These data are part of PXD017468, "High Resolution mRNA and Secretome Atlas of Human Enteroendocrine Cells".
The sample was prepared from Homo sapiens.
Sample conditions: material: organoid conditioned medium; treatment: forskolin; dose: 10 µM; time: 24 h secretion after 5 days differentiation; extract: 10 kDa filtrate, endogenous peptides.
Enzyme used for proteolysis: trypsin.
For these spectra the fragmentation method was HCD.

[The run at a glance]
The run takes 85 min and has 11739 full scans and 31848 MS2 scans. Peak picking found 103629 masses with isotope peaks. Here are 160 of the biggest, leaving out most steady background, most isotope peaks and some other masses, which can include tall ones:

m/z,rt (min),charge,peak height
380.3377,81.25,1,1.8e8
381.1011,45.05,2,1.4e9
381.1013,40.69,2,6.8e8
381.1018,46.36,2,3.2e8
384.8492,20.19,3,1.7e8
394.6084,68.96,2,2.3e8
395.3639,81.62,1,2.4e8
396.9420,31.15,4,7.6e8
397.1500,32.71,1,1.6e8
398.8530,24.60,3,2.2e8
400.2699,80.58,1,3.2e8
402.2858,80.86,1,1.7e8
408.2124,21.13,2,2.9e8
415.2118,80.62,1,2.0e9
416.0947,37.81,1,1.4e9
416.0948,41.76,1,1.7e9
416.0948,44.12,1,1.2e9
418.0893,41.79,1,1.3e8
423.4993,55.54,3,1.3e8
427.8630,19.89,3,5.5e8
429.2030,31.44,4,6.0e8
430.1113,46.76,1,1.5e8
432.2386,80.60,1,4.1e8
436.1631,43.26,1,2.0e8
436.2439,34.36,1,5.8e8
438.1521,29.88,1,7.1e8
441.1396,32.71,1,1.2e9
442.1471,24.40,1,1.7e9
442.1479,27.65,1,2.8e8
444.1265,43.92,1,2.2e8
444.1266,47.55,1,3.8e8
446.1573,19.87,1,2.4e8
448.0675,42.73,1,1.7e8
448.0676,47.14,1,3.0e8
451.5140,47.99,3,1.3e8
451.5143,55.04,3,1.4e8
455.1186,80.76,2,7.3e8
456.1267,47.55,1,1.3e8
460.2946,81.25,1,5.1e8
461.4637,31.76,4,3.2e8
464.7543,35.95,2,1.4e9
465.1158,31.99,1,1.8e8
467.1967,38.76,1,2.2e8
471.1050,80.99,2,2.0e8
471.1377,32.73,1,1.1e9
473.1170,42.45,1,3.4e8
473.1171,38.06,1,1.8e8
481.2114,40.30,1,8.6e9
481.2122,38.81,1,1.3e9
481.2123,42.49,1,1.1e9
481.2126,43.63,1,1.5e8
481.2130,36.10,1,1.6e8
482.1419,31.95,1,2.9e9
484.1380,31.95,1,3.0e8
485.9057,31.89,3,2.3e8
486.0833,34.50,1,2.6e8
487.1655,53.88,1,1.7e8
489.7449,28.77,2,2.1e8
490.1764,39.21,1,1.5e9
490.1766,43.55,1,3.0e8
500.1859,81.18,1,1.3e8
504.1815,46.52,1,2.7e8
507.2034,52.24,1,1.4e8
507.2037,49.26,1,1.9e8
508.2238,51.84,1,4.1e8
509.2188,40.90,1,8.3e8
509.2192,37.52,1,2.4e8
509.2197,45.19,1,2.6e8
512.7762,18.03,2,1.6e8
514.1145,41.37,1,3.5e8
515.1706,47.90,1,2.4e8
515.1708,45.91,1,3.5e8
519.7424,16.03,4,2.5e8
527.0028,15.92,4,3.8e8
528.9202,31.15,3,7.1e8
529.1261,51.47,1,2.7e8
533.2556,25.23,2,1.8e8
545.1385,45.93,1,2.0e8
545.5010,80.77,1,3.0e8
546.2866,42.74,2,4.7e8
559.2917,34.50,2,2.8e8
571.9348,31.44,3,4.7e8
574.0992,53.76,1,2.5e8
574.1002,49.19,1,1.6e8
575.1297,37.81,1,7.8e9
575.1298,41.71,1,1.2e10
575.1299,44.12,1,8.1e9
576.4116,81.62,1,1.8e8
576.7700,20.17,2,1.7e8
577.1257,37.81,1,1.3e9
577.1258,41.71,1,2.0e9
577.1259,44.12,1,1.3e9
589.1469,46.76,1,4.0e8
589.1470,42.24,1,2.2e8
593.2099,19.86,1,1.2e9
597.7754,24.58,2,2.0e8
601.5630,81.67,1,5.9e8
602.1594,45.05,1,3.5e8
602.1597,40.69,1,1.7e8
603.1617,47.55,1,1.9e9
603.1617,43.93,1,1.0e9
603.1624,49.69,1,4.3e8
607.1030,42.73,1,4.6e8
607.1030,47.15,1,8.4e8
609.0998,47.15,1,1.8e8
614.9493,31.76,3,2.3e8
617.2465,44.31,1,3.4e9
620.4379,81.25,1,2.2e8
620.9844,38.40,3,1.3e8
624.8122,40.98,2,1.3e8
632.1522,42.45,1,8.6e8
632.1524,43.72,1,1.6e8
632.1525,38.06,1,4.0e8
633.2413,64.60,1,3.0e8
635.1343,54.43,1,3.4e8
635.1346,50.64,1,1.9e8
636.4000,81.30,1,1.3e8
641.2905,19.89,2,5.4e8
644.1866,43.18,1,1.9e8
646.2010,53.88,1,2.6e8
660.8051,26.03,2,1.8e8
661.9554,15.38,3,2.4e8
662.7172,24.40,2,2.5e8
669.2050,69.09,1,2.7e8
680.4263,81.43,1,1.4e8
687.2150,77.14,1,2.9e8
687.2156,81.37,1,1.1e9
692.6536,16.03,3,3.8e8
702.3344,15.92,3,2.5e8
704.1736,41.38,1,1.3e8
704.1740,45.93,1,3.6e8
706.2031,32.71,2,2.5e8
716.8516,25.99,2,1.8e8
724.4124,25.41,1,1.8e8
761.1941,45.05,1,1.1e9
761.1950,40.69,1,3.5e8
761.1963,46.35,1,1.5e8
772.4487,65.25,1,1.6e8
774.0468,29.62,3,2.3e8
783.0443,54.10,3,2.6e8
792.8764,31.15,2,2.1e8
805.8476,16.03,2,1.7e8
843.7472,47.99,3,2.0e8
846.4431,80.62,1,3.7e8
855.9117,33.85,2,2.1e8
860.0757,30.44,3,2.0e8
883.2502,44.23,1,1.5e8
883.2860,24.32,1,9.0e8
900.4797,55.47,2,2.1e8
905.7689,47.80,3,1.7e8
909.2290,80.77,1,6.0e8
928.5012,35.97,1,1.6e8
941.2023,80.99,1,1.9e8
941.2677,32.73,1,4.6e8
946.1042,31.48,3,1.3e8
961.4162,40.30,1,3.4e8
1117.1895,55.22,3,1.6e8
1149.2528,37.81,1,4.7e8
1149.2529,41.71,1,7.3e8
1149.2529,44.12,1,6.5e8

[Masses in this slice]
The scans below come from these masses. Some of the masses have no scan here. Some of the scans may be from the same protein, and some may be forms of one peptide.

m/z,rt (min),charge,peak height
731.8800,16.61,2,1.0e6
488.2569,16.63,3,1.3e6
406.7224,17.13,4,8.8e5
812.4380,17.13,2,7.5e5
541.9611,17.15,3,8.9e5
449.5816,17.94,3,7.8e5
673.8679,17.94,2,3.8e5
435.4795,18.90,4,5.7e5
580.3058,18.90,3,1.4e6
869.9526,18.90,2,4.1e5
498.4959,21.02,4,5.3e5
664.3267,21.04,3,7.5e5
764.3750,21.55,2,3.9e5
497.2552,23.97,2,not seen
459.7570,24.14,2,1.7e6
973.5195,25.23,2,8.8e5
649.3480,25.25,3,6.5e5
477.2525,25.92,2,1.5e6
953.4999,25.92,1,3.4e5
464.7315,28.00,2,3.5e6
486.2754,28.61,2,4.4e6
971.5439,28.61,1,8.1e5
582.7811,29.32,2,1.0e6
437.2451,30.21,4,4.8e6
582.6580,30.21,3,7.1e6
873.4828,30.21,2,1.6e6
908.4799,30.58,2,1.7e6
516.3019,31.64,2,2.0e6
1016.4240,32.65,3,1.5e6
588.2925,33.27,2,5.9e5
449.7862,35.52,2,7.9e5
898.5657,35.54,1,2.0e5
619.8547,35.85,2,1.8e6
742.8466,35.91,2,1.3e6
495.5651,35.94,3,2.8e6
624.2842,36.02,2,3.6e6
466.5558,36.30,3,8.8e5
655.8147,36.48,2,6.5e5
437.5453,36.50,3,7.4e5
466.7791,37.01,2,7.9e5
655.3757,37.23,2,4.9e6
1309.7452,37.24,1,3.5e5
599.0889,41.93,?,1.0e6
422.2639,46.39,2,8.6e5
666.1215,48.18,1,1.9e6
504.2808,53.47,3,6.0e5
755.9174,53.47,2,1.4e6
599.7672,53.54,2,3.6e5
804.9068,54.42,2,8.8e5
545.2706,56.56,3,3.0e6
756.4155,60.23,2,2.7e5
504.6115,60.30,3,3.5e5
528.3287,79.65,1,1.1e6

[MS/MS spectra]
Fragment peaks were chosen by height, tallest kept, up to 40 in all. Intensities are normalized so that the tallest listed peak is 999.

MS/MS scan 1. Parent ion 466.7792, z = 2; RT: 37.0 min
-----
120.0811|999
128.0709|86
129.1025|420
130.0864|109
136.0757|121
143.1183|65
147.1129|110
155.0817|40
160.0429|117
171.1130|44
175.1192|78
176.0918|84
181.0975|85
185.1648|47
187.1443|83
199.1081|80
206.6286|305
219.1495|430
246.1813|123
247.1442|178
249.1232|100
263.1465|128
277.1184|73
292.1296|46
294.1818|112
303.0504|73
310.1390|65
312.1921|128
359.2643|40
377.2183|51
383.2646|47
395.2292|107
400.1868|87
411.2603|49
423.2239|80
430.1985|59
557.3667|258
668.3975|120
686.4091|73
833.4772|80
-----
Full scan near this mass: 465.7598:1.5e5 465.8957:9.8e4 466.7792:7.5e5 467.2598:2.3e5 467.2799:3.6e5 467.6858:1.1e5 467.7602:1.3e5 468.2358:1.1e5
Peak labels: y1 (147.1129) | y2 (246.1813) | y3 (359.2643) | y5 (557.3667) | y6 (686.4091) | y7 (833.4772) | b2 (247.1442) | y1-H2O (129.1025) | y1-NH3 (130.0864) | y6-H2O (668.3975) | a2 (219.1495) | internal-PT-CO (171.1130) | internal-PT-H2O (181.0975) | internal-PT (199.1081) | internal-FE-CO (249.1232) | internal-FE (277.1184) | internal-PTI-H2O (294.1818) | internal-PTI (312.1921) | internal-PTIV (411.2603) | imm(F) (120.0811)
Sequence: VFEPTIVK
How sure: very strong, 99%
Source protein: T-complex protein 1 subunit alpha (TCP1, P17987)

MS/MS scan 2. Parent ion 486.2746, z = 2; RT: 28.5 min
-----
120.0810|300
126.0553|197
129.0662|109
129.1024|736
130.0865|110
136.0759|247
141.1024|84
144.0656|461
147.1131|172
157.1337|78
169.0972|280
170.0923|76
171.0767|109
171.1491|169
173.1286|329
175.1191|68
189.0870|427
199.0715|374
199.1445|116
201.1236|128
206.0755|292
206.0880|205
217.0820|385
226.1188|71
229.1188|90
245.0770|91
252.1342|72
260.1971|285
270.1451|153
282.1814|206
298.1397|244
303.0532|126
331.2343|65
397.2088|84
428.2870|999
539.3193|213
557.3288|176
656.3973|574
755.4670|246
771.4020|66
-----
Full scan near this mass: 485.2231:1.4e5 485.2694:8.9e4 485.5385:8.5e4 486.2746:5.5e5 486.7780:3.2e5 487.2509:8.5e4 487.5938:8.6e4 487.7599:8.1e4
Peak labels: y1 (147.1131) | y2 (260.1971) | y3 (331.2343) | y4 (428.2870) | y5 (557.3288) | y6 (656.3973) | y7 (755.4670) | b2 (217.0820) | y1-H2O (129.1024) | y1-NH3 (130.0865) | y5-H2O (539.3193) | b2-H2O (199.0715) | b3-H2O (298.1397) | b4-H2O (397.2088) | a2 (189.0870) | internal-PA-CO (141.1024) | internal-PA (169.0972) | internal-VV-CO (171.1491) | internal-TV-CO (173.1286) | internal-VV (199.1445) | internal-TV (201.1236) | internal-VE (229.1188) | internal-PAL (282.1814)
Sequence: DTVVEPALK
How sure: very strong, 99%
Source protein: Villin-1 (VIL1, P09327)

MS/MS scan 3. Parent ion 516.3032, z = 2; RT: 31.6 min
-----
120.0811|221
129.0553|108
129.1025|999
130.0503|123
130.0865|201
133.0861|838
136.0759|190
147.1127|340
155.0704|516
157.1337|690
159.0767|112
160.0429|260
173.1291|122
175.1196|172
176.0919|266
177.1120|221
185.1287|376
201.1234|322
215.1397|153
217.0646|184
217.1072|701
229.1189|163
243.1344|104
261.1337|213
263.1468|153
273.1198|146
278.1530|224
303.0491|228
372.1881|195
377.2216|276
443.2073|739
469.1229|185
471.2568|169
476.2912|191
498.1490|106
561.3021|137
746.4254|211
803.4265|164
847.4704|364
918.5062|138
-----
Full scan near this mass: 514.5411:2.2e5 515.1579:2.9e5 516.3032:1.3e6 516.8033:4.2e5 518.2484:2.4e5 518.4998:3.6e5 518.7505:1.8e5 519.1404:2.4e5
Peak labels: y1 (147.1127) | y2 (278.1530) | y3 (377.2216) | y4 (476.2912) | y7 (746.4254) | y8 (847.4704) | y9 (918.5062) | b2 (185.1287) | y1-H2O (129.1025) | y1-NH3 (130.0865) | a2 (157.1337) | internal-TGN (273.1198) | internal-TGNV (372.1881)
Sequence: LATGNVVVMK
How sure: very strong, 99%
Source protein: Aldehyde dehydrogenase, mitochondrial (ALDH2, P05091)

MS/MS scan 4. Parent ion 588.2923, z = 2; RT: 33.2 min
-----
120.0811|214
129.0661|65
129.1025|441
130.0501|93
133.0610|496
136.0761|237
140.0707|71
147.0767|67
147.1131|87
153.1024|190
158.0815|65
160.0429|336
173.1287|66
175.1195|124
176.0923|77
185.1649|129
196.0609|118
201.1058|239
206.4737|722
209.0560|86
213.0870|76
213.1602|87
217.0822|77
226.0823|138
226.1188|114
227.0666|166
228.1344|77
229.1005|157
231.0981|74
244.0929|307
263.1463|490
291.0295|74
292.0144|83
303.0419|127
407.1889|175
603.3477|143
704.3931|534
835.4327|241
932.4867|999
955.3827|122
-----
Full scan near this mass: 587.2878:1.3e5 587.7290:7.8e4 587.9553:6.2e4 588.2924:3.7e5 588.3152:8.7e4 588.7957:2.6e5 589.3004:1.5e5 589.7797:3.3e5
Peak labels: y1 (175.1195) | y5 (603.3477) | y6 (704.3931) | y7 (835.4327) | y8 (932.4867) | b2 (244.0929) | b2-H2O (226.0823) | b2-NH3 (227.0666)
Sequence: DQPMTEIVSR
How sure: very strong, 99%
Source protein: Ubiquitin-like modifier-activating enzyme 1 (UBA1, P22314)

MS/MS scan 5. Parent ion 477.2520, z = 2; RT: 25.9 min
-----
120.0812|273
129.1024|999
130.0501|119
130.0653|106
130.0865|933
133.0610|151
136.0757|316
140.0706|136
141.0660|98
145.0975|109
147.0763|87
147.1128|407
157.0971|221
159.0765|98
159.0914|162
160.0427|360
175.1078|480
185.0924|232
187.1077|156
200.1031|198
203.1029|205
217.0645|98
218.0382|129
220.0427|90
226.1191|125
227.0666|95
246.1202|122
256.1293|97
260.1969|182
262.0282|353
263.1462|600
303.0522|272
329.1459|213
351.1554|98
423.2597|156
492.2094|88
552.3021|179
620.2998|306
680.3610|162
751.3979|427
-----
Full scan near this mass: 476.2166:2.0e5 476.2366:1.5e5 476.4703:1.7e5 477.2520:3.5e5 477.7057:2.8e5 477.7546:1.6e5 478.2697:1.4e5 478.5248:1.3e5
Peak labels: y1 (147.1128) | y2 (260.1969) | y3 (423.2597) | y4 (552.3021) | y5 (680.3610) | y6 (751.3979) | b2 (203.1029) | y1-H2O (129.1024) | y1-NH3 (130.0865) | b2-H2O (185.0924) | b3-H2O (256.1293) | a2 (175.1078) | internal-AQE (329.1459) | internal-AQEY (492.2094) | imm(Y) (136.0757)
Sequence: TTAQEYLK
How sure: very strong, 99%
Source protein: Villin-1 (VIL1, P09327)

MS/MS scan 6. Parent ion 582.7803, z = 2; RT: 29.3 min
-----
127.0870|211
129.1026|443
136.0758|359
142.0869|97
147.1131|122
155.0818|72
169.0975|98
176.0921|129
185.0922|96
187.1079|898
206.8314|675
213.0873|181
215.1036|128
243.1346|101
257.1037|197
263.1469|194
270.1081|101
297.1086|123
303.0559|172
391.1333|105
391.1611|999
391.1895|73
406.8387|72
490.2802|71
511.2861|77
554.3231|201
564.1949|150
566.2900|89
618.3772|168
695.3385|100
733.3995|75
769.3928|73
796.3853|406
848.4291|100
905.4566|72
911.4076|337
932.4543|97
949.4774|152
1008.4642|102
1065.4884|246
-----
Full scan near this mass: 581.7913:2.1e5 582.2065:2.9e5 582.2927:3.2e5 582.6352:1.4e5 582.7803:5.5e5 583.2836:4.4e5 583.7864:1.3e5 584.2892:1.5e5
Peak labels: y2 (297.1086) | y4 (566.2900) | y5 (695.3385) | y6 (796.3853) | y7 (911.4076) | y8 (1008.4642) | y9 (1065.4884) | a2 (129.1026) | internal-GPD (270.1081) | imm(Y) (136.0758)
Sequence: VGPDTERIYD
How sure: very strong, 99%
Source protein: Ubiquitin-like modifier-activating enzyme 1 (UBA1, P22314)

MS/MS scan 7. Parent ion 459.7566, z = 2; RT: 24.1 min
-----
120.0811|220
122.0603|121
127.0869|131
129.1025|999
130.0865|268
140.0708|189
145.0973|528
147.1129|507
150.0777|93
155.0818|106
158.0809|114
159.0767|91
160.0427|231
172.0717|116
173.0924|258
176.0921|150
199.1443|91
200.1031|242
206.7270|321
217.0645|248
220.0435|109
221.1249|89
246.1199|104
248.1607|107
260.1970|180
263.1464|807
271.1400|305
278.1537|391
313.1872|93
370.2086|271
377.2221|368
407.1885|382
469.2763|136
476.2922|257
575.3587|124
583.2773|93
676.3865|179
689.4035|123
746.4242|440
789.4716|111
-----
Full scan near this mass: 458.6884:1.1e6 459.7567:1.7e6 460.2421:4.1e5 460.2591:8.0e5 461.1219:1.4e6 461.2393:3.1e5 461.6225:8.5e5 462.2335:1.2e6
Compared with scan 3, this peptide measures about 113.09 Da lighter. The peaks in common include that scan's y1, y2, y3, y4 and y7.
Peak labels: y1 (147.1129) | y2 (278.1537) | y3 (377.2221) | y4 (476.2922) | y5 (575.3587) | y6 (689.4035) | y7 (746.4242) | b2 (173.0924) | y1-H2O (129.1025) | y1-NH3 (130.0865) | b2-H2O (155.0818) | a2 (145.0973) | internal-GNV (271.1400) | internal-NVV (313.1872) | internal-GNVV (370.2086)
Sequence: ATGNVVVMK
How sure: strong, 90%
Source protein: Aldehyde dehydrogenase, mitochondrial (ALDH2, P05091)

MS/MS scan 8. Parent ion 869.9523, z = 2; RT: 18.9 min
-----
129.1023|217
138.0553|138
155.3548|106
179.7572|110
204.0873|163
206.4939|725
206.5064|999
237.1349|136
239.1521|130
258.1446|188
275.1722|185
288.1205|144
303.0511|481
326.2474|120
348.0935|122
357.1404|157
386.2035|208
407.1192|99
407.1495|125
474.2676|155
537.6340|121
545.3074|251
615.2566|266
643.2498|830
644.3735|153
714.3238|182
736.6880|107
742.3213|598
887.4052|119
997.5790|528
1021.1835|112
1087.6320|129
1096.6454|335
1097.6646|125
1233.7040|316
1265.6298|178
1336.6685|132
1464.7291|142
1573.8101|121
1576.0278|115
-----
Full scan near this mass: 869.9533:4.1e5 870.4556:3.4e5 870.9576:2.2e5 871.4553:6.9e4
Peak labels: y2 (275.1722) | y4 (474.2676) | y5 (545.3074) | y6 (644.3735) | y9 (997.5790) | y10 (1096.6454) | y11 (1233.7040) | b3 (288.1205) | b6 (643.2498) | b7 (742.3213) | b12 (1265.6298) | b13 (1336.6685) | b14 (1464.7291) | y1-H2O (129.1023) | y2-NH3 (258.1446) | y3-NH3 (386.2035) | b4-H2O (357.1404) | a6 (615.2566) | a7 (714.3238) | internal-HV (237.1349)
Sequence: DATSMHVKPQVAAQQK
How sure: very strong, 98%
Source protein: Villin-1 (VIL1, P09327)

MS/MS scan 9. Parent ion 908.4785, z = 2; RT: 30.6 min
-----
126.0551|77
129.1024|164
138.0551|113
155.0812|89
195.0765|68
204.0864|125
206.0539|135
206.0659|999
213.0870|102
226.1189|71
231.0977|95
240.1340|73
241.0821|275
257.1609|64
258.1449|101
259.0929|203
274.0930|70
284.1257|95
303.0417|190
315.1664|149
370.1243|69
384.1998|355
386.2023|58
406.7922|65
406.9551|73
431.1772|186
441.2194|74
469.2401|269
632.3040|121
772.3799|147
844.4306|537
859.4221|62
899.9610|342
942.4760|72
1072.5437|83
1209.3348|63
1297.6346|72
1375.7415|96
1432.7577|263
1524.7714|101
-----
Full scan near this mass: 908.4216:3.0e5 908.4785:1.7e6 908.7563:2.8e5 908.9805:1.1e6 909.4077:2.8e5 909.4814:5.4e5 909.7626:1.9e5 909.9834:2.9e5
Peak labels: y12 (1375.7415) | y13 (1432.7577) | b3 (384.1998) | b4 (441.2194) | b7 (772.3799) | b9 (942.4760) | y1-H2O (129.1024) | y2-H2O (257.1609) | y2-NH3 (258.1449) | y3-NH3 (386.2023) | b12-NH3 (1297.6346) | b14-NH3 (1524.7714) | precursor-NH3^2 (899.9610) | internal-GPA (226.1189)
Sequence: [+42.0106]-ANRGPAYGLSREVQQK
How sure: very weak, 35%
Source protein: Transgelin-2 (TAGLN2, P37802), if the peptide is right

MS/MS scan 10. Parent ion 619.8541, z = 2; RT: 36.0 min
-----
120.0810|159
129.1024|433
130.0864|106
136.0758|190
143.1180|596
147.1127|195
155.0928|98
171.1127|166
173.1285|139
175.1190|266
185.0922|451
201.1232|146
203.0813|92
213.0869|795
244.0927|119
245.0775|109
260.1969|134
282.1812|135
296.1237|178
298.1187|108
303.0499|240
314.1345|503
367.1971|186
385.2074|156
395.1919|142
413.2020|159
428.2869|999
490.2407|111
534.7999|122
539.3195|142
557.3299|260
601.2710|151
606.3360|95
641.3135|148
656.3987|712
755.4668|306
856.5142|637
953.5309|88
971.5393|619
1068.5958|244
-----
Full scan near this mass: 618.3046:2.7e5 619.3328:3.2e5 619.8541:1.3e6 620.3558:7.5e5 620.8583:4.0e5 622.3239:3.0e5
Relative to scan 2, the neutral mass is about 267.16 Da heavier. The peaks in common include that scan's y1, y2, y4, y5, y6 and y7.
Peak labels: y1 (147.1127) | y2 (260.1969) | y4 (428.2869) | y5 (557.3299) | y6 (656.3987) | y7 (755.4668) | y8 (856.5142) | y9 (971.5393) | y10 (1068.5958) | y10^2 (534.7999) | b2 (171.1127) | y1-H2O (129.1024) | y1-NH3 (130.0864) | y5-H2O (539.3195) | y9-H2O (953.5309) | a2 (143.1180) | internal-TV-CO (173.1285) | internal-PD-CO (185.0922) | internal-TV (201.1232) | internal-PD (213.0869) | internal-PAL (282.1812) | internal-PDT-H2O (296.1237) | internal-PDT (314.1345) | internal-VPDT (413.2020) | internal-PDTVVE (641.3135)
Sequence: AVPDTVVEPALK
How sure: very strong, 99%
Source protein: Villin-1 (VIL1, P09327)

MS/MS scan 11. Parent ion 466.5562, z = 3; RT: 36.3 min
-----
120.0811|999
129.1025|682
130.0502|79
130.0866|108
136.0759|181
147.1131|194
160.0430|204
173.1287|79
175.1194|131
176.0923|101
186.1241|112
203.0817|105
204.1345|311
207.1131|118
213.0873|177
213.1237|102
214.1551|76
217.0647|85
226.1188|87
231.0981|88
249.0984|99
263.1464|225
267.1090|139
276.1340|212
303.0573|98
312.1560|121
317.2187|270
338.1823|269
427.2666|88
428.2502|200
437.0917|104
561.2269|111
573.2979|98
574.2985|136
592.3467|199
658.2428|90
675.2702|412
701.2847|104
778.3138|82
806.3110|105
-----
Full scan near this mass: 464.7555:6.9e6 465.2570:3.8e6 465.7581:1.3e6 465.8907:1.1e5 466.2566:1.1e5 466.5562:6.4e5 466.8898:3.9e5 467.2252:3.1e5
Peak labels: y1 (147.1131) | y2 (204.1345) | y3 (317.2187) | y5 (592.3467) | b5 (561.2269) | b6 (675.2702) | b7 (806.3110) | y1-H2O (129.1025) | y1-NH3 (130.0866) | y2-H2O (186.1241) | y4-H2O (427.2666) | y4-NH3 (428.2502) | b6-NH3 (658.2428) | a7 (778.3138) | internal-FQ (276.1340) | imm(F) (120.0811)
Sequence: SSRDDNMFQIGK
How sure: very strong, 99%
Source protein: Activated RNA polymerase II transcriptional coactivator p15 (SUB1, P53999)

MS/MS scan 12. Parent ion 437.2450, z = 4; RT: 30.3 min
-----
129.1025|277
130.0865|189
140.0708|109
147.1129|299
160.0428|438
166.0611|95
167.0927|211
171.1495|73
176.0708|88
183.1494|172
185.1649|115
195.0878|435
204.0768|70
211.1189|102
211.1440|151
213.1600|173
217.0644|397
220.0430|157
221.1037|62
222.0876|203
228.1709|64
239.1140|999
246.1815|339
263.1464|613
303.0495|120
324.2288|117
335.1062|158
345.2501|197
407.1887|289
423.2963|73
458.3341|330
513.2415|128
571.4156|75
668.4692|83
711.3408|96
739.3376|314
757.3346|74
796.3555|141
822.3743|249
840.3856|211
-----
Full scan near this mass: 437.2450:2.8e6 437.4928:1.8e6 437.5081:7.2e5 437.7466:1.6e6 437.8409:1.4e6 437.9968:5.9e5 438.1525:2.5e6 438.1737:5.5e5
Peak labels: y1 (147.1129) | y2 (246.1815) | y3 (345.2501) | y4 (458.3341) | y5 (571.4156) | y6 (668.4692) | b2 (239.1140) | y1-H2O (129.1025) | y1-NH3 (130.0865) | y2-H2O (228.1709) | b2-H2O (221.1037) | a2 (211.1189) | internal-PII (324.2288) | internal-PIIV (423.2963) | internal-PSGRD (513.2415)
Sequence: THPSGRDPETPIIVVK
How sure: strong, 90%
Source protein: Villin-1 (VIL1, P09327)

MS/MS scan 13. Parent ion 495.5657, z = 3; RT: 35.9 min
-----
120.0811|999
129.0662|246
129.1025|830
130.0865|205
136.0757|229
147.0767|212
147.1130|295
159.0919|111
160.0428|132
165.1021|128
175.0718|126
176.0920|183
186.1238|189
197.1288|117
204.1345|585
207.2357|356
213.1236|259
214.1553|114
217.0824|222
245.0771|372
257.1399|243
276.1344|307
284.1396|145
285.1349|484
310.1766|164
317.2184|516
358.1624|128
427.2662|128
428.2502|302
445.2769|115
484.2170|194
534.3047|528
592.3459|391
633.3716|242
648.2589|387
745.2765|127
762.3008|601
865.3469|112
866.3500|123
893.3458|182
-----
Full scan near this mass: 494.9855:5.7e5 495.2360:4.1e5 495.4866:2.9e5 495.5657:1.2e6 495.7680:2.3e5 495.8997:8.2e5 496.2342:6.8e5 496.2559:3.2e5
Compared with scan 11, this peptide measures about 87.03 Da heavier. Recurring here: that scan's y1, y2, y3 and y5. Shifted by that mass: that scan's b5 to 648.2589 (b6 here), b6 to 762.3008 (b7 here), b7 to 893.3458 (b8 here).
Peak labels: y1 (147.1130) | y2 (204.1345) | y3 (317.2184) | y4 (445.2769) | y5 (592.3459) | b2 (175.0718) | b6 (648.2589) | b7 (762.3008) | b8 (893.3458) | y1-H2O (129.1025) | y1-NH3 (130.0865) | y2-H2O (186.1238) | y4-H2O (427.2662) | y4-NH3 (428.2502) | b7-NH3 (745.2765) | a2 (147.0767) | a8 (865.3469) | internal-FQ (276.1344) | imm(F) (120.0811) | a8+i (866.3500)
Sequence: SSSRDDNMFQIGK
How sure: very strong, 99%
Source protein: Activated RNA polymerase II transcriptional coactivator p15 (SUB1, P53999)

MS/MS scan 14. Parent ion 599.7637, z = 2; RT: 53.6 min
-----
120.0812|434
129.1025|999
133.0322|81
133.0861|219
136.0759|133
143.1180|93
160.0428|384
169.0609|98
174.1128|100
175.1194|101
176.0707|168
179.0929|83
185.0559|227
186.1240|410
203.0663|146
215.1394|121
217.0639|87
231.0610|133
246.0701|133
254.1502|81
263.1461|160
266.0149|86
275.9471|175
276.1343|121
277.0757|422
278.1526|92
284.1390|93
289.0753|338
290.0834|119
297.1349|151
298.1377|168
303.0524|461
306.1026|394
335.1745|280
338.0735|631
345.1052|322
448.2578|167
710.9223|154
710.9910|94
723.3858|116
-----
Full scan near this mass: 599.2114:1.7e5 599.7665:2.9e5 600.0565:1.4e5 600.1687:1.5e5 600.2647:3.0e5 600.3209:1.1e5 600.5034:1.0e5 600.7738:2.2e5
Peak labels: y2 (278.1526) | y3 (335.1745) | y4 (448.2578) | y6 (723.3858) | b2 (231.0610) | b3 (345.1052) | a2 (203.0663) | imm(F) (120.0812)
Sequence: DDNMFQIGKM
How sure: strong, 90%
Source protein: Activated RNA polymerase II transcriptional coactivator p15 (SUB1, P53999)

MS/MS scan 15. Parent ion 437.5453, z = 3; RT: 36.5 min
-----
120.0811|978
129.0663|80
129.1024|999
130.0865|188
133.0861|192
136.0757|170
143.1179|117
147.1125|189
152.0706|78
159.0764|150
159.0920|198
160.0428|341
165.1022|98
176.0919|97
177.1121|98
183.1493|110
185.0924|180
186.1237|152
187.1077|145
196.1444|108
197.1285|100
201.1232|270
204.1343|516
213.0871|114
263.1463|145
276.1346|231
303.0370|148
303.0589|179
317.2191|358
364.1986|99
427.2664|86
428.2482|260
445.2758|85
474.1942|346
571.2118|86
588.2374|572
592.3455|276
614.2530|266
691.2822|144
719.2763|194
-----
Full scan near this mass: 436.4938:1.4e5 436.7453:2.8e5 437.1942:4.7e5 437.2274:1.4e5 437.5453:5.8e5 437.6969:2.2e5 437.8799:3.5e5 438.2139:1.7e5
Against scan 11, the neutral mass is about 87.03 Da lighter. Recurring here: that scan's y1, y2, y3 and y5. Moved by the same mass: that scan's b5 to 474.1942 (b4 here), b6 to 588.2374 (b5 here), b7 to 719.2763 (b6 here).
Peak labels: y1 (147.1125) | y2 (204.1343) | y3 (317.2191) | y4 (445.2758) | y5 (592.3455) | b4 (474.1942) | b5 (588.2374) | b6 (719.2763) | y1-H2O (129.1024) | y1-NH3 (130.0865) | y2-H2O (186.1237) | y2-NH3 (187.1077) | y4-H2O (427.2664) | y4-NH3 (428.2482) | b5-NH3 (571.2118) | a6 (691.2822) | internal-FQ (276.1346) | imm(F) (120.0811)
Sequence: SRDDNMFQIGK
How sure: very strong, 99%
Source protein: Activated RNA polymerase II transcriptional coactivator p15 (SUB1, P53999)

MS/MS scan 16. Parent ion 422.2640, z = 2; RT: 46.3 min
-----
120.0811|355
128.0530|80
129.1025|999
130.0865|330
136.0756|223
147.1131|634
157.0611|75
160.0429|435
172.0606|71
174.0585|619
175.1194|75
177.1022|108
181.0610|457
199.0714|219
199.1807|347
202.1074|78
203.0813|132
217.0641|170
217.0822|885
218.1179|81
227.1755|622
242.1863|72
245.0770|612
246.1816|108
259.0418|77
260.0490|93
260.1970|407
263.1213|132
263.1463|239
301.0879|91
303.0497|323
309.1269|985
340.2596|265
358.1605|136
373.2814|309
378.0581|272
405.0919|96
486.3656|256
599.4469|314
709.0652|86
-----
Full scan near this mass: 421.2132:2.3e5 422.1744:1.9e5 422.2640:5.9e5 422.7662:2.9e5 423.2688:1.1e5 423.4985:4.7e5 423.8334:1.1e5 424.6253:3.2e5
Peak labels: y1 (147.1131) | y2 (260.1970) | y3 (373.2814) | y4 (486.3656) | y5 (599.4469) | b2 (245.0770) | b3 (358.1605) | y1-H2O (129.1025) | y1-NH3 (130.0865) | y2-H2O (242.1863) | a2 (217.0822) | internal-LIL (340.2596)
Sequence: DELILIK
How sure: very strong, 99%
Source protein: T-complex protein 1 subunit alpha (TCP1, P17987)

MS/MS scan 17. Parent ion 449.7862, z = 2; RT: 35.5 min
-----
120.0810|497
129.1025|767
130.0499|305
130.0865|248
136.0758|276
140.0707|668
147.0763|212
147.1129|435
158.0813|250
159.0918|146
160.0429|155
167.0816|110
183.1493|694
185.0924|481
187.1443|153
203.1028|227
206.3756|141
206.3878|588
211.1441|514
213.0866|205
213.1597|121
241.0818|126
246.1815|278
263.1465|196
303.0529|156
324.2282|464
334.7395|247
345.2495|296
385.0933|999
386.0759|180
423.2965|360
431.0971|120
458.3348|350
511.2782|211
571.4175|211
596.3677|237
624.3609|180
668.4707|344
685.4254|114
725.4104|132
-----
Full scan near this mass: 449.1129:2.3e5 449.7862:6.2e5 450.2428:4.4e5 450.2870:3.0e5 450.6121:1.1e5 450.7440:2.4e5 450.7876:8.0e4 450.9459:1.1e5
Against scan 12, the neutral mass is about 847.39 Da lighter. Shared peaks include that scan's y1, y2, y3, y4, y5 and y6.
Peak labels: y1 (147.1129) | y2 (246.1815) | y3 (345.2495) | y4 (458.3348) | y5 (571.4175) | y6 (668.4707) | y6^2 (334.7395) | y1-H2O (129.1025) | y1-NH3 (130.0865) | b2-H2O (213.0866) | a2 (203.1028) | internal-PII (324.2282) | internal-PIIV (423.2965)
Sequence: ETPIIVVK
How sure: very strong, 99%
Source protein: Villin-1 (VIL1, P09327)

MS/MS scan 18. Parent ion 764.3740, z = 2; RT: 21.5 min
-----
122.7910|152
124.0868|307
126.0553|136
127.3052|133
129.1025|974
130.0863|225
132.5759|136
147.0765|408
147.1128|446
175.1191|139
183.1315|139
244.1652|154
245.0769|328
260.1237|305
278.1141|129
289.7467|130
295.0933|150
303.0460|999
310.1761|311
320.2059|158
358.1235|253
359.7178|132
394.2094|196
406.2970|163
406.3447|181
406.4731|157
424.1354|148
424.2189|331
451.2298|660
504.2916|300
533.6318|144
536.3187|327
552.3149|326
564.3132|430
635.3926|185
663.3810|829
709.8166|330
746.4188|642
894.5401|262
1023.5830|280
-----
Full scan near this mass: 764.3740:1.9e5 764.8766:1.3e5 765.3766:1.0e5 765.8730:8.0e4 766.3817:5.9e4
Peak labels: y1 (147.1128) | y2 (310.1761) | y3 (424.2189) | y4 (552.3149) | y7 (894.5401) | y8 (1023.5830) | b3 (358.1235) | y1-H2O (129.1025) | y1-NH3 (130.0863)
Sequence: [+42.0106]-AEDM[+15.9949]ETKIKNYK
How sure: very strong, 99%
Source protein: Cytochrome c oxidase subunit 6B1 (COX6B1, P14854)

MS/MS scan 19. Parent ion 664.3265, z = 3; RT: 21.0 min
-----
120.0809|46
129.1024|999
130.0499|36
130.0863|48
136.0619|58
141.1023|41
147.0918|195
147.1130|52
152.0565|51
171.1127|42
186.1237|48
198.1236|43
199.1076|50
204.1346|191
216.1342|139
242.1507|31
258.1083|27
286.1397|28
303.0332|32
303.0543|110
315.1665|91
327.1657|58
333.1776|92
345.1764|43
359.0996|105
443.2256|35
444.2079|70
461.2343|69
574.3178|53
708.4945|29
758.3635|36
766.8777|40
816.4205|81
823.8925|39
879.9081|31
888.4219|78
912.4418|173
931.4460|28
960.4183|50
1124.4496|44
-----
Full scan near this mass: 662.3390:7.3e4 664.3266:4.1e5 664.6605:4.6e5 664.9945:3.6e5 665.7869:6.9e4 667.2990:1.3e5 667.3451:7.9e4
Peak labels: y1 (147.1130) | y2 (204.1346) | y3 (333.1776) | y4 (461.2343) | y5 (574.3178) | y7 (816.4205) | y8 (931.4460) | y13^2 (766.8777) | y14^2 (823.8925) | y15^2 (888.4219) | b2 (216.1342) | b3 (345.1764) | y1-H2O (129.1024) | y1-NH3 (130.0863) | y2-H2O (186.1237) | y3-H2O (315.1665) | y4-H2O (443.2256) | y4-NH3 (444.2079) | y13-NH3^2 (758.3635) | y15-NH3^2 (879.9081) | b2-H2O (198.1236) | b2-NH3 (199.1076) | b3-H2O (327.1657) | internal-QL (242.1507) | internal-QE (258.1083) | imm(F) (120.0809)
Sequence: SKENPRNFSDNQLQEGK
How sure: very strong, 99%
Source protein: Transgelin-2 (TAGLN2, P37802)

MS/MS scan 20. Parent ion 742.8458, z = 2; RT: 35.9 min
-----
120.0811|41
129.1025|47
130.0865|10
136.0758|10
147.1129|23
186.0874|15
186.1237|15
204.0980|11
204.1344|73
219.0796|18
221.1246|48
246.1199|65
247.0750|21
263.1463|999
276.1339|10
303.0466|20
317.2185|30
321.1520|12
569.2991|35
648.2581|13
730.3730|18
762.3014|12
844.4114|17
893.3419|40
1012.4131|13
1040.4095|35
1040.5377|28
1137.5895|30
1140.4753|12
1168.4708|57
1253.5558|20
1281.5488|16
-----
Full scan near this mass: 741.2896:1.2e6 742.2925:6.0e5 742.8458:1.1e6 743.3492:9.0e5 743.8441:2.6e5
The same neutral mass as scan 13, in a different charge state and at about the same time. Recurring here: scan 13's b6, b7, b8, y1, y2 and y3.
Peak labels: y1 (147.1129) | y2 (204.1344) | y3 (317.2185) | b6 (648.2581) | b7 (762.3014) | b8 (893.3419) | b9 (1040.4095) | b10 (1168.4708) | b11 (1281.5488) | y1-H2O (129.1025) | y1-NH3 (130.0865) | y2-H2O (186.1237) | a9 (1012.4131) | a10 (1140.4753) | a11 (1253.5558) | imm(F) (120.0811)
Sequence: SSSRDDNMFQIGK
How sure: very strong, 99%
Source protein: Activated RNA polymerase II transcriptional coactivator p15 (SUB1, P53999)

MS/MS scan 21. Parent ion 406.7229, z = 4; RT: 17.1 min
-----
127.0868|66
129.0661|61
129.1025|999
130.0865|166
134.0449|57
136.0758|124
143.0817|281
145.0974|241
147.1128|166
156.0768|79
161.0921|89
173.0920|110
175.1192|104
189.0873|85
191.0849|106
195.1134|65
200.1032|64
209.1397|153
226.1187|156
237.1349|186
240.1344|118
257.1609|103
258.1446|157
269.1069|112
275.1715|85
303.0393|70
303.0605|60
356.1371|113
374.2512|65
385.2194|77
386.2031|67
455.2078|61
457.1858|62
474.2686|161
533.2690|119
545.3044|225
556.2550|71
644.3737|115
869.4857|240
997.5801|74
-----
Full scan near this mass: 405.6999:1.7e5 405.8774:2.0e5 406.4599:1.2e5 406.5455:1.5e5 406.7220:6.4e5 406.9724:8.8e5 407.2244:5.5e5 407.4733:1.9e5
Compared with scan 8, the neutral mass is about 115.03 Da lighter. The peaks in common include that scan's y2, y4, y5, y6 and y9. Shifted by that mass: scan 8's b3 to 173.0920 (b2 here).
Peak labels: y1 (147.1128) | y2 (275.1715) | y4 (474.2686) | y5 (545.3044) | y6 (644.3737) | y8 (869.4857) | y9 (997.5801) | b2 (173.0920) | y1-H2O (129.1025) | y1-NH3 (130.0865) | y2-H2O (257.1609) | y2-NH3 (258.1446) | y3-H2O (385.2194) | y3-NH3 (386.2031) | a2 (145.0974) | internal-SMH (356.1371) | internal-SMHV (455.2078) | internal-TSMH (457.1858)
Sequence: ATSMHVKPQVAAQQK
How sure: very strong, 99%
Source protein: Villin-1 (VIL1, P09327)

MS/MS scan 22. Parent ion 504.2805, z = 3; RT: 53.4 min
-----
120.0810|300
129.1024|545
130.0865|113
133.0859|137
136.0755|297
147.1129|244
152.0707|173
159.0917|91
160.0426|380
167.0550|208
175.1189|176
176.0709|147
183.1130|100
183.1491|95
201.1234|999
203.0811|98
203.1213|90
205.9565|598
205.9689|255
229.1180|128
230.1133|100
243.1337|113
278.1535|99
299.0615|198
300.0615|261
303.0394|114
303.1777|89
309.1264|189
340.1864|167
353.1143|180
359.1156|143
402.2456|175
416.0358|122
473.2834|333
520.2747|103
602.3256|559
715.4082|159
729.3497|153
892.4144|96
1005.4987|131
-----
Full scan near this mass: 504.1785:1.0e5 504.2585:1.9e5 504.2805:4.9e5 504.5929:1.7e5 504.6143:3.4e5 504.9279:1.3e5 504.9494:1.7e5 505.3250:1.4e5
Peak labels: y1 (175.1189) | y2 (303.1777) | y3 (402.2456) | y4 (473.2834) | y5 (602.3256) | y6 (715.4082) | b3 (230.1133)
Sequence: AGTQPLEVLEAVQR
How sure: very strong, 99%
Source protein: Ubiquitin-like modifier-activating enzyme 1 (UBA1, P22314)

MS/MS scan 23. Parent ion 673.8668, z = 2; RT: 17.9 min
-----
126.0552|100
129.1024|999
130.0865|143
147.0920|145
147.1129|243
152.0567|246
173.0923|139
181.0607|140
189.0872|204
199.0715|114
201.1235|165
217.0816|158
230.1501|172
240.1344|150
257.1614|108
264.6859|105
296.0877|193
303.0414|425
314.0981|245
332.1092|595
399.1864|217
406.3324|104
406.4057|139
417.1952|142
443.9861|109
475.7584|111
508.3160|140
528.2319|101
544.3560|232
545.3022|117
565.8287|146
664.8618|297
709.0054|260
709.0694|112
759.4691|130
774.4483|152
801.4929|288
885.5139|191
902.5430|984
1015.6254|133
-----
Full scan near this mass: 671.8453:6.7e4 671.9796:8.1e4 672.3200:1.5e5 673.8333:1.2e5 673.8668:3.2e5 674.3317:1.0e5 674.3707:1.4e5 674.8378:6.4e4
Peak labels: y1 (147.1129) | y4 (544.3560) | y6 (801.4929) | y7 (902.5430) | y8 (1015.6254) | y8^2 (508.3160) | y9^2 (565.8287) | b2 (217.0816) | b3 (332.1092) | y1-H2O (129.1024) | y1-NH3 (130.0865) | y2-H2O (257.1614) | y7-NH3 (885.5139) | b2-H2O (199.0715) | b3-H2O (314.0981) | b5-H2O (528.2319) | a2 (189.0872) | precursor-H2O^2 (664.8618) | internal-TK (230.1501) | internal-SDIT (417.1952)
Sequence: ESDITKERIQK
How sure: very strong, 99%
Source protein: T-complex protein 1 subunit alpha (TCP1, P17987)

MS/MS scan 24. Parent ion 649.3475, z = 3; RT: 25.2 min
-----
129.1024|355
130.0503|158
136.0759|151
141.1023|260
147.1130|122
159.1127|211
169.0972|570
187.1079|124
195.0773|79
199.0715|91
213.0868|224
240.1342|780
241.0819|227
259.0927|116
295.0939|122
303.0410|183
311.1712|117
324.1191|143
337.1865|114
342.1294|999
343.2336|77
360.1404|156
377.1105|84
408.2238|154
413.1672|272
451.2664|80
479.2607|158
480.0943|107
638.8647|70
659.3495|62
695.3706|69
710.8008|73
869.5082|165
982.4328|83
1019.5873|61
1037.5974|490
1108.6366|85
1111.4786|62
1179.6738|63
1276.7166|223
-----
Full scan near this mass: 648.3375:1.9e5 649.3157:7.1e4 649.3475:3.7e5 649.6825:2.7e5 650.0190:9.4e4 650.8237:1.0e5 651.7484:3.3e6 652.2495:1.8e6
Peak labels: y1 (147.1130) | y3 (343.2336) | y8 (869.5082) | y10 (1037.5974) | y11 (1108.6366) | y12 (1179.6738) | y13 (1276.7166) | y13^2 (638.8647) | b1 (130.0503) | b2 (259.0927) | b3 (360.1404) | y1-H2O (129.1024) | y10-H2O (1019.5873) | b2-H2O (241.0819) | b3-H2O (342.1294) | b4-H2O (413.1672) | internal-AP-CO (141.1023) | internal-AP (169.0972) | internal-APA (240.1342) | internal-APAA (311.1712) | internal-PAAP (337.1865) | internal-PAAPA (408.2238) | internal-PAAPAA (479.2607)
Sequence: [+42.0106]-SETAPAAPAAPAPAEKTPVK
How sure: very strong, 99%
Source protein: Histone H1.4 (H1-4, P10412)

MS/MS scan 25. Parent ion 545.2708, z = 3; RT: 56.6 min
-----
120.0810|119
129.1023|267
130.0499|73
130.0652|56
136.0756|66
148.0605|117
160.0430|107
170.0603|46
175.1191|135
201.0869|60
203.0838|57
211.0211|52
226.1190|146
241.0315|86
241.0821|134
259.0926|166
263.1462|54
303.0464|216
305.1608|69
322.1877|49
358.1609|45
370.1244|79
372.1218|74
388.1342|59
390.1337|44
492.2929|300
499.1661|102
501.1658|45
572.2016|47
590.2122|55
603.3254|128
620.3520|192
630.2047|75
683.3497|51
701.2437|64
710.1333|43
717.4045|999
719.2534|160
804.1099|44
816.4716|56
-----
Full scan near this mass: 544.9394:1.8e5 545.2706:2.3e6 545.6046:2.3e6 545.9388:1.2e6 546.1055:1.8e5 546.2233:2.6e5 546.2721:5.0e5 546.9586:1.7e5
Peak labels: none made
Sequence: no peptide assigned

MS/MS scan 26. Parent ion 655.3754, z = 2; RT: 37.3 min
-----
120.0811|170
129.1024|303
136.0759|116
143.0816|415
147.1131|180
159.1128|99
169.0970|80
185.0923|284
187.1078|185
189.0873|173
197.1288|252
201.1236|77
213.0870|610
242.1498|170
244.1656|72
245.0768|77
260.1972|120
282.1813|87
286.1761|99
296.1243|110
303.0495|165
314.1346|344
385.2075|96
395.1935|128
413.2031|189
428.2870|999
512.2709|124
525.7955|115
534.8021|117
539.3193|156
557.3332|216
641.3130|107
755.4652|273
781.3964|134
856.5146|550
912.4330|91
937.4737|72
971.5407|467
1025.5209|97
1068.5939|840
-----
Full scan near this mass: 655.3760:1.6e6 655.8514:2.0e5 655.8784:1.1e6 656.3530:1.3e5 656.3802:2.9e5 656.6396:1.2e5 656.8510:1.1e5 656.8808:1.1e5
Relative to scan 10, the neutral mass is about 71.04 Da heavier. The peaks in common include scan 10's y2, y4, y5, y7, y8, y9, y10 and y10^2. Shifted by that mass: that scan's b2 to 242.1498 (b3 here).
Peak labels: y1 (147.1131) | y2 (260.1972) | y4 (428.2870) | y5 (557.3332) | y7 (755.4652) | y8 (856.5146) | y9 (971.5407) | y10 (1068.5939) | y10^2 (534.8021) | b2 (143.0816) | b3 (242.1498) | y1-H2O (129.1024) | y5-H2O (539.3193) | y10-H2O^2 (525.7955) | internal-PA (169.0970) | internal-PD-CO (185.0923) | internal-VP (197.1288) | internal-TV (201.1236) | internal-PD (213.0870) | internal-PAL (282.1813) | internal-PDT-H2O (296.1243) | internal-PDT (314.1346) | internal-VPDT (413.2031) | internal-PDTVV (512.2709) | internal-PDTVVE (641.3130)
Sequence: AAVPDTVVEPALK
How sure: very strong, 99%
Source protein: Villin-1 (VIL1, P09327)

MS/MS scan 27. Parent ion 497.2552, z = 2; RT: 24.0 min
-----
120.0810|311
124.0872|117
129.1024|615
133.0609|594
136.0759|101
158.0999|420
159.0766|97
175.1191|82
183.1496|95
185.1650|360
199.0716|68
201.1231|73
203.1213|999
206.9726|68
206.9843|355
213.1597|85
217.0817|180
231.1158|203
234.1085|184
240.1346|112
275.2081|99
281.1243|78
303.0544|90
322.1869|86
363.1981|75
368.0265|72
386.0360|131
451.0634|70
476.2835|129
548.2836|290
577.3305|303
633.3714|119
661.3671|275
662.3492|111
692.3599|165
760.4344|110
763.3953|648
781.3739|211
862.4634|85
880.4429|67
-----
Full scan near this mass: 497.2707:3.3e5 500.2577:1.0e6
Peak labels: y3 (363.1981) | y4 (476.2835) | y5 (577.3305) | y6 (692.3599) | y7 (763.3953) | y8 (862.4634) | b2 (231.1158) | a2 (203.1213)
Sequence: MVADTISRT
How sure: very strong, 99%
Source protein: Villin-1 (VIL1, P09327)

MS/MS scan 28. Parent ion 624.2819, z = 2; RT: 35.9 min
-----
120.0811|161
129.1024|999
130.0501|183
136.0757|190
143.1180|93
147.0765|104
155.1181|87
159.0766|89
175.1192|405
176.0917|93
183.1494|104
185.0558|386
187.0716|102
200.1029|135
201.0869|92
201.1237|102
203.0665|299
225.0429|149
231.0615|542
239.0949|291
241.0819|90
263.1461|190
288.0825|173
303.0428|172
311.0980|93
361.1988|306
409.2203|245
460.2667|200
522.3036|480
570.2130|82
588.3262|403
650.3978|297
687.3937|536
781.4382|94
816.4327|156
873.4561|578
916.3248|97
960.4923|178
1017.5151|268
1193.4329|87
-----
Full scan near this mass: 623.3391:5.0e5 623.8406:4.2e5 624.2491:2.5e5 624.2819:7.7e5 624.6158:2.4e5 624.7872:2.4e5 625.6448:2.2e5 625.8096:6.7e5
Peak labels: y1 (175.1192) | y2 (361.1988) | y3 (460.2667) | y4 (588.3262) | y5 (687.3937) | y6 (816.4327) | y7 (873.4561) | y8 (960.4923) | y9 (1017.5151) | b2 (231.0615) | b3 (288.0825) | a2 (203.0665) | internal-GE-CO (159.0766) | internal-GE (187.0716)
Sequence: DDGSGEVQVWR
How sure: strong, 90%
Source protein: Villin-1 (VIL1, P09327)

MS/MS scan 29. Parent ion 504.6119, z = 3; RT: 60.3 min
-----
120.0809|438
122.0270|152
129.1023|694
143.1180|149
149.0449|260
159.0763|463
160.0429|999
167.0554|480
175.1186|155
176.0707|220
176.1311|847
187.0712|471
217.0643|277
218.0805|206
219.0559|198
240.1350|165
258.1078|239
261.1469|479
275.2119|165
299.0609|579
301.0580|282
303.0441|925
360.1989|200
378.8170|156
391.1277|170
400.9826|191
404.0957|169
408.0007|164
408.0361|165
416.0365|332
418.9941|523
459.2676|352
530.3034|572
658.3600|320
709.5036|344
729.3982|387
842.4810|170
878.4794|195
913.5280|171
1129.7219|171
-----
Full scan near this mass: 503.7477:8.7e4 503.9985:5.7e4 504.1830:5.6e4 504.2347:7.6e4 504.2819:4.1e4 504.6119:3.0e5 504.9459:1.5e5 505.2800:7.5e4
Peak labels: y1 (175.1186) | y3 (360.1989) | y4 (459.2676) | y5 (530.3034) | y6 (658.3600) | y7 (729.3982) | y8 (842.4810) | y9 (913.5280) | b2 (187.0712) | b3 (258.1078) | a2 (159.0763)
Sequence: DAAELVALAQAVNAR
How sure: very strong, 99%
Source protein: Ubiquitin-like modifier-activating enzyme 1 (UBA1, P22314)

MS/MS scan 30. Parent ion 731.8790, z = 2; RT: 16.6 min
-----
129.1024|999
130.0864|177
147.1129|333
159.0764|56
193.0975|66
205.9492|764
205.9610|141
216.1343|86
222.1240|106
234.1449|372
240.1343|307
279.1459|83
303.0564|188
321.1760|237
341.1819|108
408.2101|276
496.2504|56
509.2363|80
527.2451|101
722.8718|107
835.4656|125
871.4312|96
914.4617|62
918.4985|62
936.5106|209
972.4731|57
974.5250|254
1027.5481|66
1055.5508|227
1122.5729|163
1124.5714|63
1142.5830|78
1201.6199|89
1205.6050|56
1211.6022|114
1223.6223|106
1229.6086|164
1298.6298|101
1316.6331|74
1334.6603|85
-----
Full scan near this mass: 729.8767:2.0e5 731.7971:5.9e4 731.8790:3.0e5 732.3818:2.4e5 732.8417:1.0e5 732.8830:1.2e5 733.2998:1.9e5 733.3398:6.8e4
Peak labels: y1 (147.1129) | y2 (234.1449) | y3 (321.1760) | y4 (408.2101) | y8 (835.4656) | y9 (936.5106) | y11 (1122.5729) | y12 (1223.6223) | b2 (240.1343) | b3 (341.1819) | b5 (527.2451) | b8 (871.4312) | b10 (1055.5508) | b11 (1142.5830) | b12 (1229.6086) | b13 (1316.6331) | y1-H2O (129.1024) | y1-NH3 (130.0864) | y2-H2O (216.1343) | y9-H2O (918.4985) | y12-H2O (1205.6050) | b2-H2O (222.1240) | b5-H2O (509.2363) | b11-H2O (1124.5714) | b12-H2O (1211.6022) | b13-H2O (1298.6298) | a10 (1027.5481) | a12 (1201.6199) | precursor-H2O^2 (722.8718) | internal-TG (159.0764)
Sequence: [-17.0265]-QKTGETSRALSSSK
How sure: very strong, 99%
Source protein: Activated RNA polymerase II transcriptional coactivator p15 (SUB1, P53999)

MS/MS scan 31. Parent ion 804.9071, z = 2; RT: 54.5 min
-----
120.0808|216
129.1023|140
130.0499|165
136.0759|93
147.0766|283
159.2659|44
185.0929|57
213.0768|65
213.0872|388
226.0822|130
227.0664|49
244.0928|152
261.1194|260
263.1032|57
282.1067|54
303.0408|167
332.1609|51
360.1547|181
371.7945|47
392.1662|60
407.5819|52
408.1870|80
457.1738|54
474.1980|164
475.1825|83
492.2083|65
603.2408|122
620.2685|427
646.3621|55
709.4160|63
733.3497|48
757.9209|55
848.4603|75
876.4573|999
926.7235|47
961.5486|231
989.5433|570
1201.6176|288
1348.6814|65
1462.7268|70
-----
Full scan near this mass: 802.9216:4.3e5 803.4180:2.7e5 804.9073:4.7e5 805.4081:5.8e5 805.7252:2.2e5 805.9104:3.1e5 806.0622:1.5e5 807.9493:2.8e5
Peak labels: y1 (147.0766) | y2 (261.1194) | y3 (408.1870) | y5 (620.2685) | y6 (733.3497) | b6 (646.3621) | b8 (876.4573) | b9 (989.5433) | b11 (1201.6176) | b12 (1348.6814) | b13 (1462.7268) | y1-NH3 (130.0499) | y2-NH3 (244.0928) | y5-NH3 (603.2408) | a8 (848.4603) | a9 (961.5486) | internal-PD-CO (185.0929) | internal-PD (213.0872) | internal-DF (263.1032) | internal-PDF (360.1547) | internal-PDFN (474.1980) | imm(F) (120.0808)
Sequence: TGRFLATEIPDFNQ
How sure: strong, 90%
Source protein: Villin-1 (VIL1, P09327)

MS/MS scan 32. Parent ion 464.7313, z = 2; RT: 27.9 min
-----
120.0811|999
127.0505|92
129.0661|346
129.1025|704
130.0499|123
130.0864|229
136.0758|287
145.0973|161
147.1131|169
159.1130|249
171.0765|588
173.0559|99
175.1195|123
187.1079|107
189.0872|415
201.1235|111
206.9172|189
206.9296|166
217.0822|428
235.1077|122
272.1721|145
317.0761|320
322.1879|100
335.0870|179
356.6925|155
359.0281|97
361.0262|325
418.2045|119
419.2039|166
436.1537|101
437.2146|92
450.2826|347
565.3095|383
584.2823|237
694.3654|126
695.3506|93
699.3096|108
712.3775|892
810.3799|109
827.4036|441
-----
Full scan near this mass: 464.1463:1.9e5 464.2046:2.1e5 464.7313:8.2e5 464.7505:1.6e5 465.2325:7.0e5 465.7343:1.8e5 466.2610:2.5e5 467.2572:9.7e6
Peak labels: y1 (147.1131) | y3 (450.2826) | y4 (565.3095) | y5 (712.3775) | y5^2 (356.6925) | y6 (827.4036) | b2 (217.0822) | y1-H2O (129.1025) | y1-NH3 (130.0864) | y5-H2O (694.3654) | y5-NH3 (695.3506) | y6-NH3 (810.3799) | a2 (189.0872) | internal-FDR (419.2039) | imm(F) (120.0811)
Sequence: TDFDRFK
How sure: very strong, 99%
Source protein: Large ribosomal subunit protein eL14 (RPL14, P50914)

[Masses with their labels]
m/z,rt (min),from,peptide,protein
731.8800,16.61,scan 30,[-17.0265]-QKTGETSRALSSSK,SUB1
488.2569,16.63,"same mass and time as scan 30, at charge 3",[-17.0265]-QKTGETSRALSSSK,SUB1
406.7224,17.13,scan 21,ATSMHVKPQVAAQQK,VIL1
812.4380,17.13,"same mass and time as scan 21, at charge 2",ATSMHVKPQVAAQQK,VIL1
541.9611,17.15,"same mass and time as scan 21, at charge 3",ATSMHVKPQVAAQQK,VIL1
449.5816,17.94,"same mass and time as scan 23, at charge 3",ESDITKERIQK,TCP1
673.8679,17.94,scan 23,ESDITKERIQK,TCP1
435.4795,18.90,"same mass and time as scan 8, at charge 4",DATSMHVKPQVAAQQK,VIL1
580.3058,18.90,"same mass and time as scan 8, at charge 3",DATSMHVKPQVAAQQK,VIL1
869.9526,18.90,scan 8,DATSMHVKPQVAAQQK,VIL1
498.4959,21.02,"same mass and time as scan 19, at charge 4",SKENPRNFSDNQLQEGK,TAGLN2
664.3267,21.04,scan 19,SKENPRNFSDNQLQEGK,TAGLN2
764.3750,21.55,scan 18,[+42.0106]-AEDM[+15.9949]ETKIKNYK,COX6B1
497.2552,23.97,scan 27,MVADTISRT,VIL1
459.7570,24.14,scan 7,ATGNVVVMK,ALDH2
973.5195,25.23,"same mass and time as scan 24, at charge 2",[+42.0106]-SETAPAAPAAPAPAEKTPVK,H1-4
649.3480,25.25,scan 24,[+42.0106]-SETAPAAPAAPAPAEKTPVK,H1-4
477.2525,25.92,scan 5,TTAQEYLK,VIL1
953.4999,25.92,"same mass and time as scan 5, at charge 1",TTAQEYLK,VIL1
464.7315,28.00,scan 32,TDFDRFK,RPL14
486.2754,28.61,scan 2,DTVVEPALK,VIL1
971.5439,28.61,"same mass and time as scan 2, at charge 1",DTVVEPALK,VIL1
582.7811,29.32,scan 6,VGPDTERIYD,UBA1
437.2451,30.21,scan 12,THPSGRDPETPIIVVK,VIL1
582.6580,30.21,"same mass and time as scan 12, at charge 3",THPSGRDPETPIIVVK,VIL1
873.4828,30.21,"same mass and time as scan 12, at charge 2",THPSGRDPETPIIVVK,VIL1
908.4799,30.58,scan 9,[+42.0106]-ANRGPAYGLSREVQQK (only a guess),"TAGLN2, if the peptide is right"
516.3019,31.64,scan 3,LATGNVVVMK,ALDH2
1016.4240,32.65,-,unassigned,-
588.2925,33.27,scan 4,DQPMTEIVSR,UBA1
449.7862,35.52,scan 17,ETPIIVVK,VIL1
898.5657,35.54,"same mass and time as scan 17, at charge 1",ETPIIVVK,VIL1
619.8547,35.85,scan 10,AVPDTVVEPALK,VIL1
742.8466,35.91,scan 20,SSSRDDNMFQIGK,SUB1
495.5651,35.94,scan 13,SSSRDDNMFQIGK,SUB1
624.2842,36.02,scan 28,DDGSGEVQVWR,VIL1
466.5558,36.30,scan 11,SSRDDNMFQIGK,SUB1
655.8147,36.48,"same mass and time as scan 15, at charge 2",SRDDNMFQIGK,SUB1
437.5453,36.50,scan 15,SRDDNMFQIGK,SUB1
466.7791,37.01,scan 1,VFEPTIVK,TCP1
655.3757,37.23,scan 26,AAVPDTVVEPALK,VIL1
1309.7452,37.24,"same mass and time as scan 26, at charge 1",AAVPDTVVEPALK,VIL1
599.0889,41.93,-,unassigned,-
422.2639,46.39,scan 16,DELILIK,TCP1
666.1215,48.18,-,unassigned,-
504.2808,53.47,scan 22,AGTQPLEVLEAVQR,UBA1
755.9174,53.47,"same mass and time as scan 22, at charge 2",AGTQPLEVLEAVQR,UBA1
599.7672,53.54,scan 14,DDNMFQIGKM,SUB1
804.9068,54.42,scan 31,TGRFLATEIPDFNQ,VIL1
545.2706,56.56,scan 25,unassigned,-
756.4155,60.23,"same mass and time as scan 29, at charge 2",DAAELVALAQAVNAR,UBA1
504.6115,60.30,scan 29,DAAELVALAQAVNAR,UBA1
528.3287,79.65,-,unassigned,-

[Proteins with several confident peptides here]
- Scans 1, 16 and 23: 3 peptides of T-complex protein 1 subunit alpha (TCP1, P17987). These scans cover residues 267-277, 359-365 and 503-510 of its 556 residues.
- Scans 2, 5, 8, 10, 12, 17, 21, 26, 27, 28 and 31: 11 peptides of Villin-1 (VIL1, P09327). These scans cover residues 238-250, 376-391, 394-404, 572-580, 628-641 and 676-699 of its 827 residues.
- Scans 3 and 7: 2 peptides of Aldehyde dehydrogenase, mitochondrial (ALDH2, P05091). These scans cover residues 200-209 of its 517 residues.
- Scans 4, 6, 22 and 29: 4 peptides of Ubiquitin-like modifier-activating enzyme 1 (UBA1, P22314). These scans cover residues 354-368, 552-561, 680-693 and 1012-1021 of its 1058 residues.
- Scans 11, 13, 14, 15, 20 and 30: 5 peptides of Activated RNA polymerase II transcriptional coactivator p15 (SUB1, P53999). These scans cover residues 40-53 and 56-69 of its 127 residues.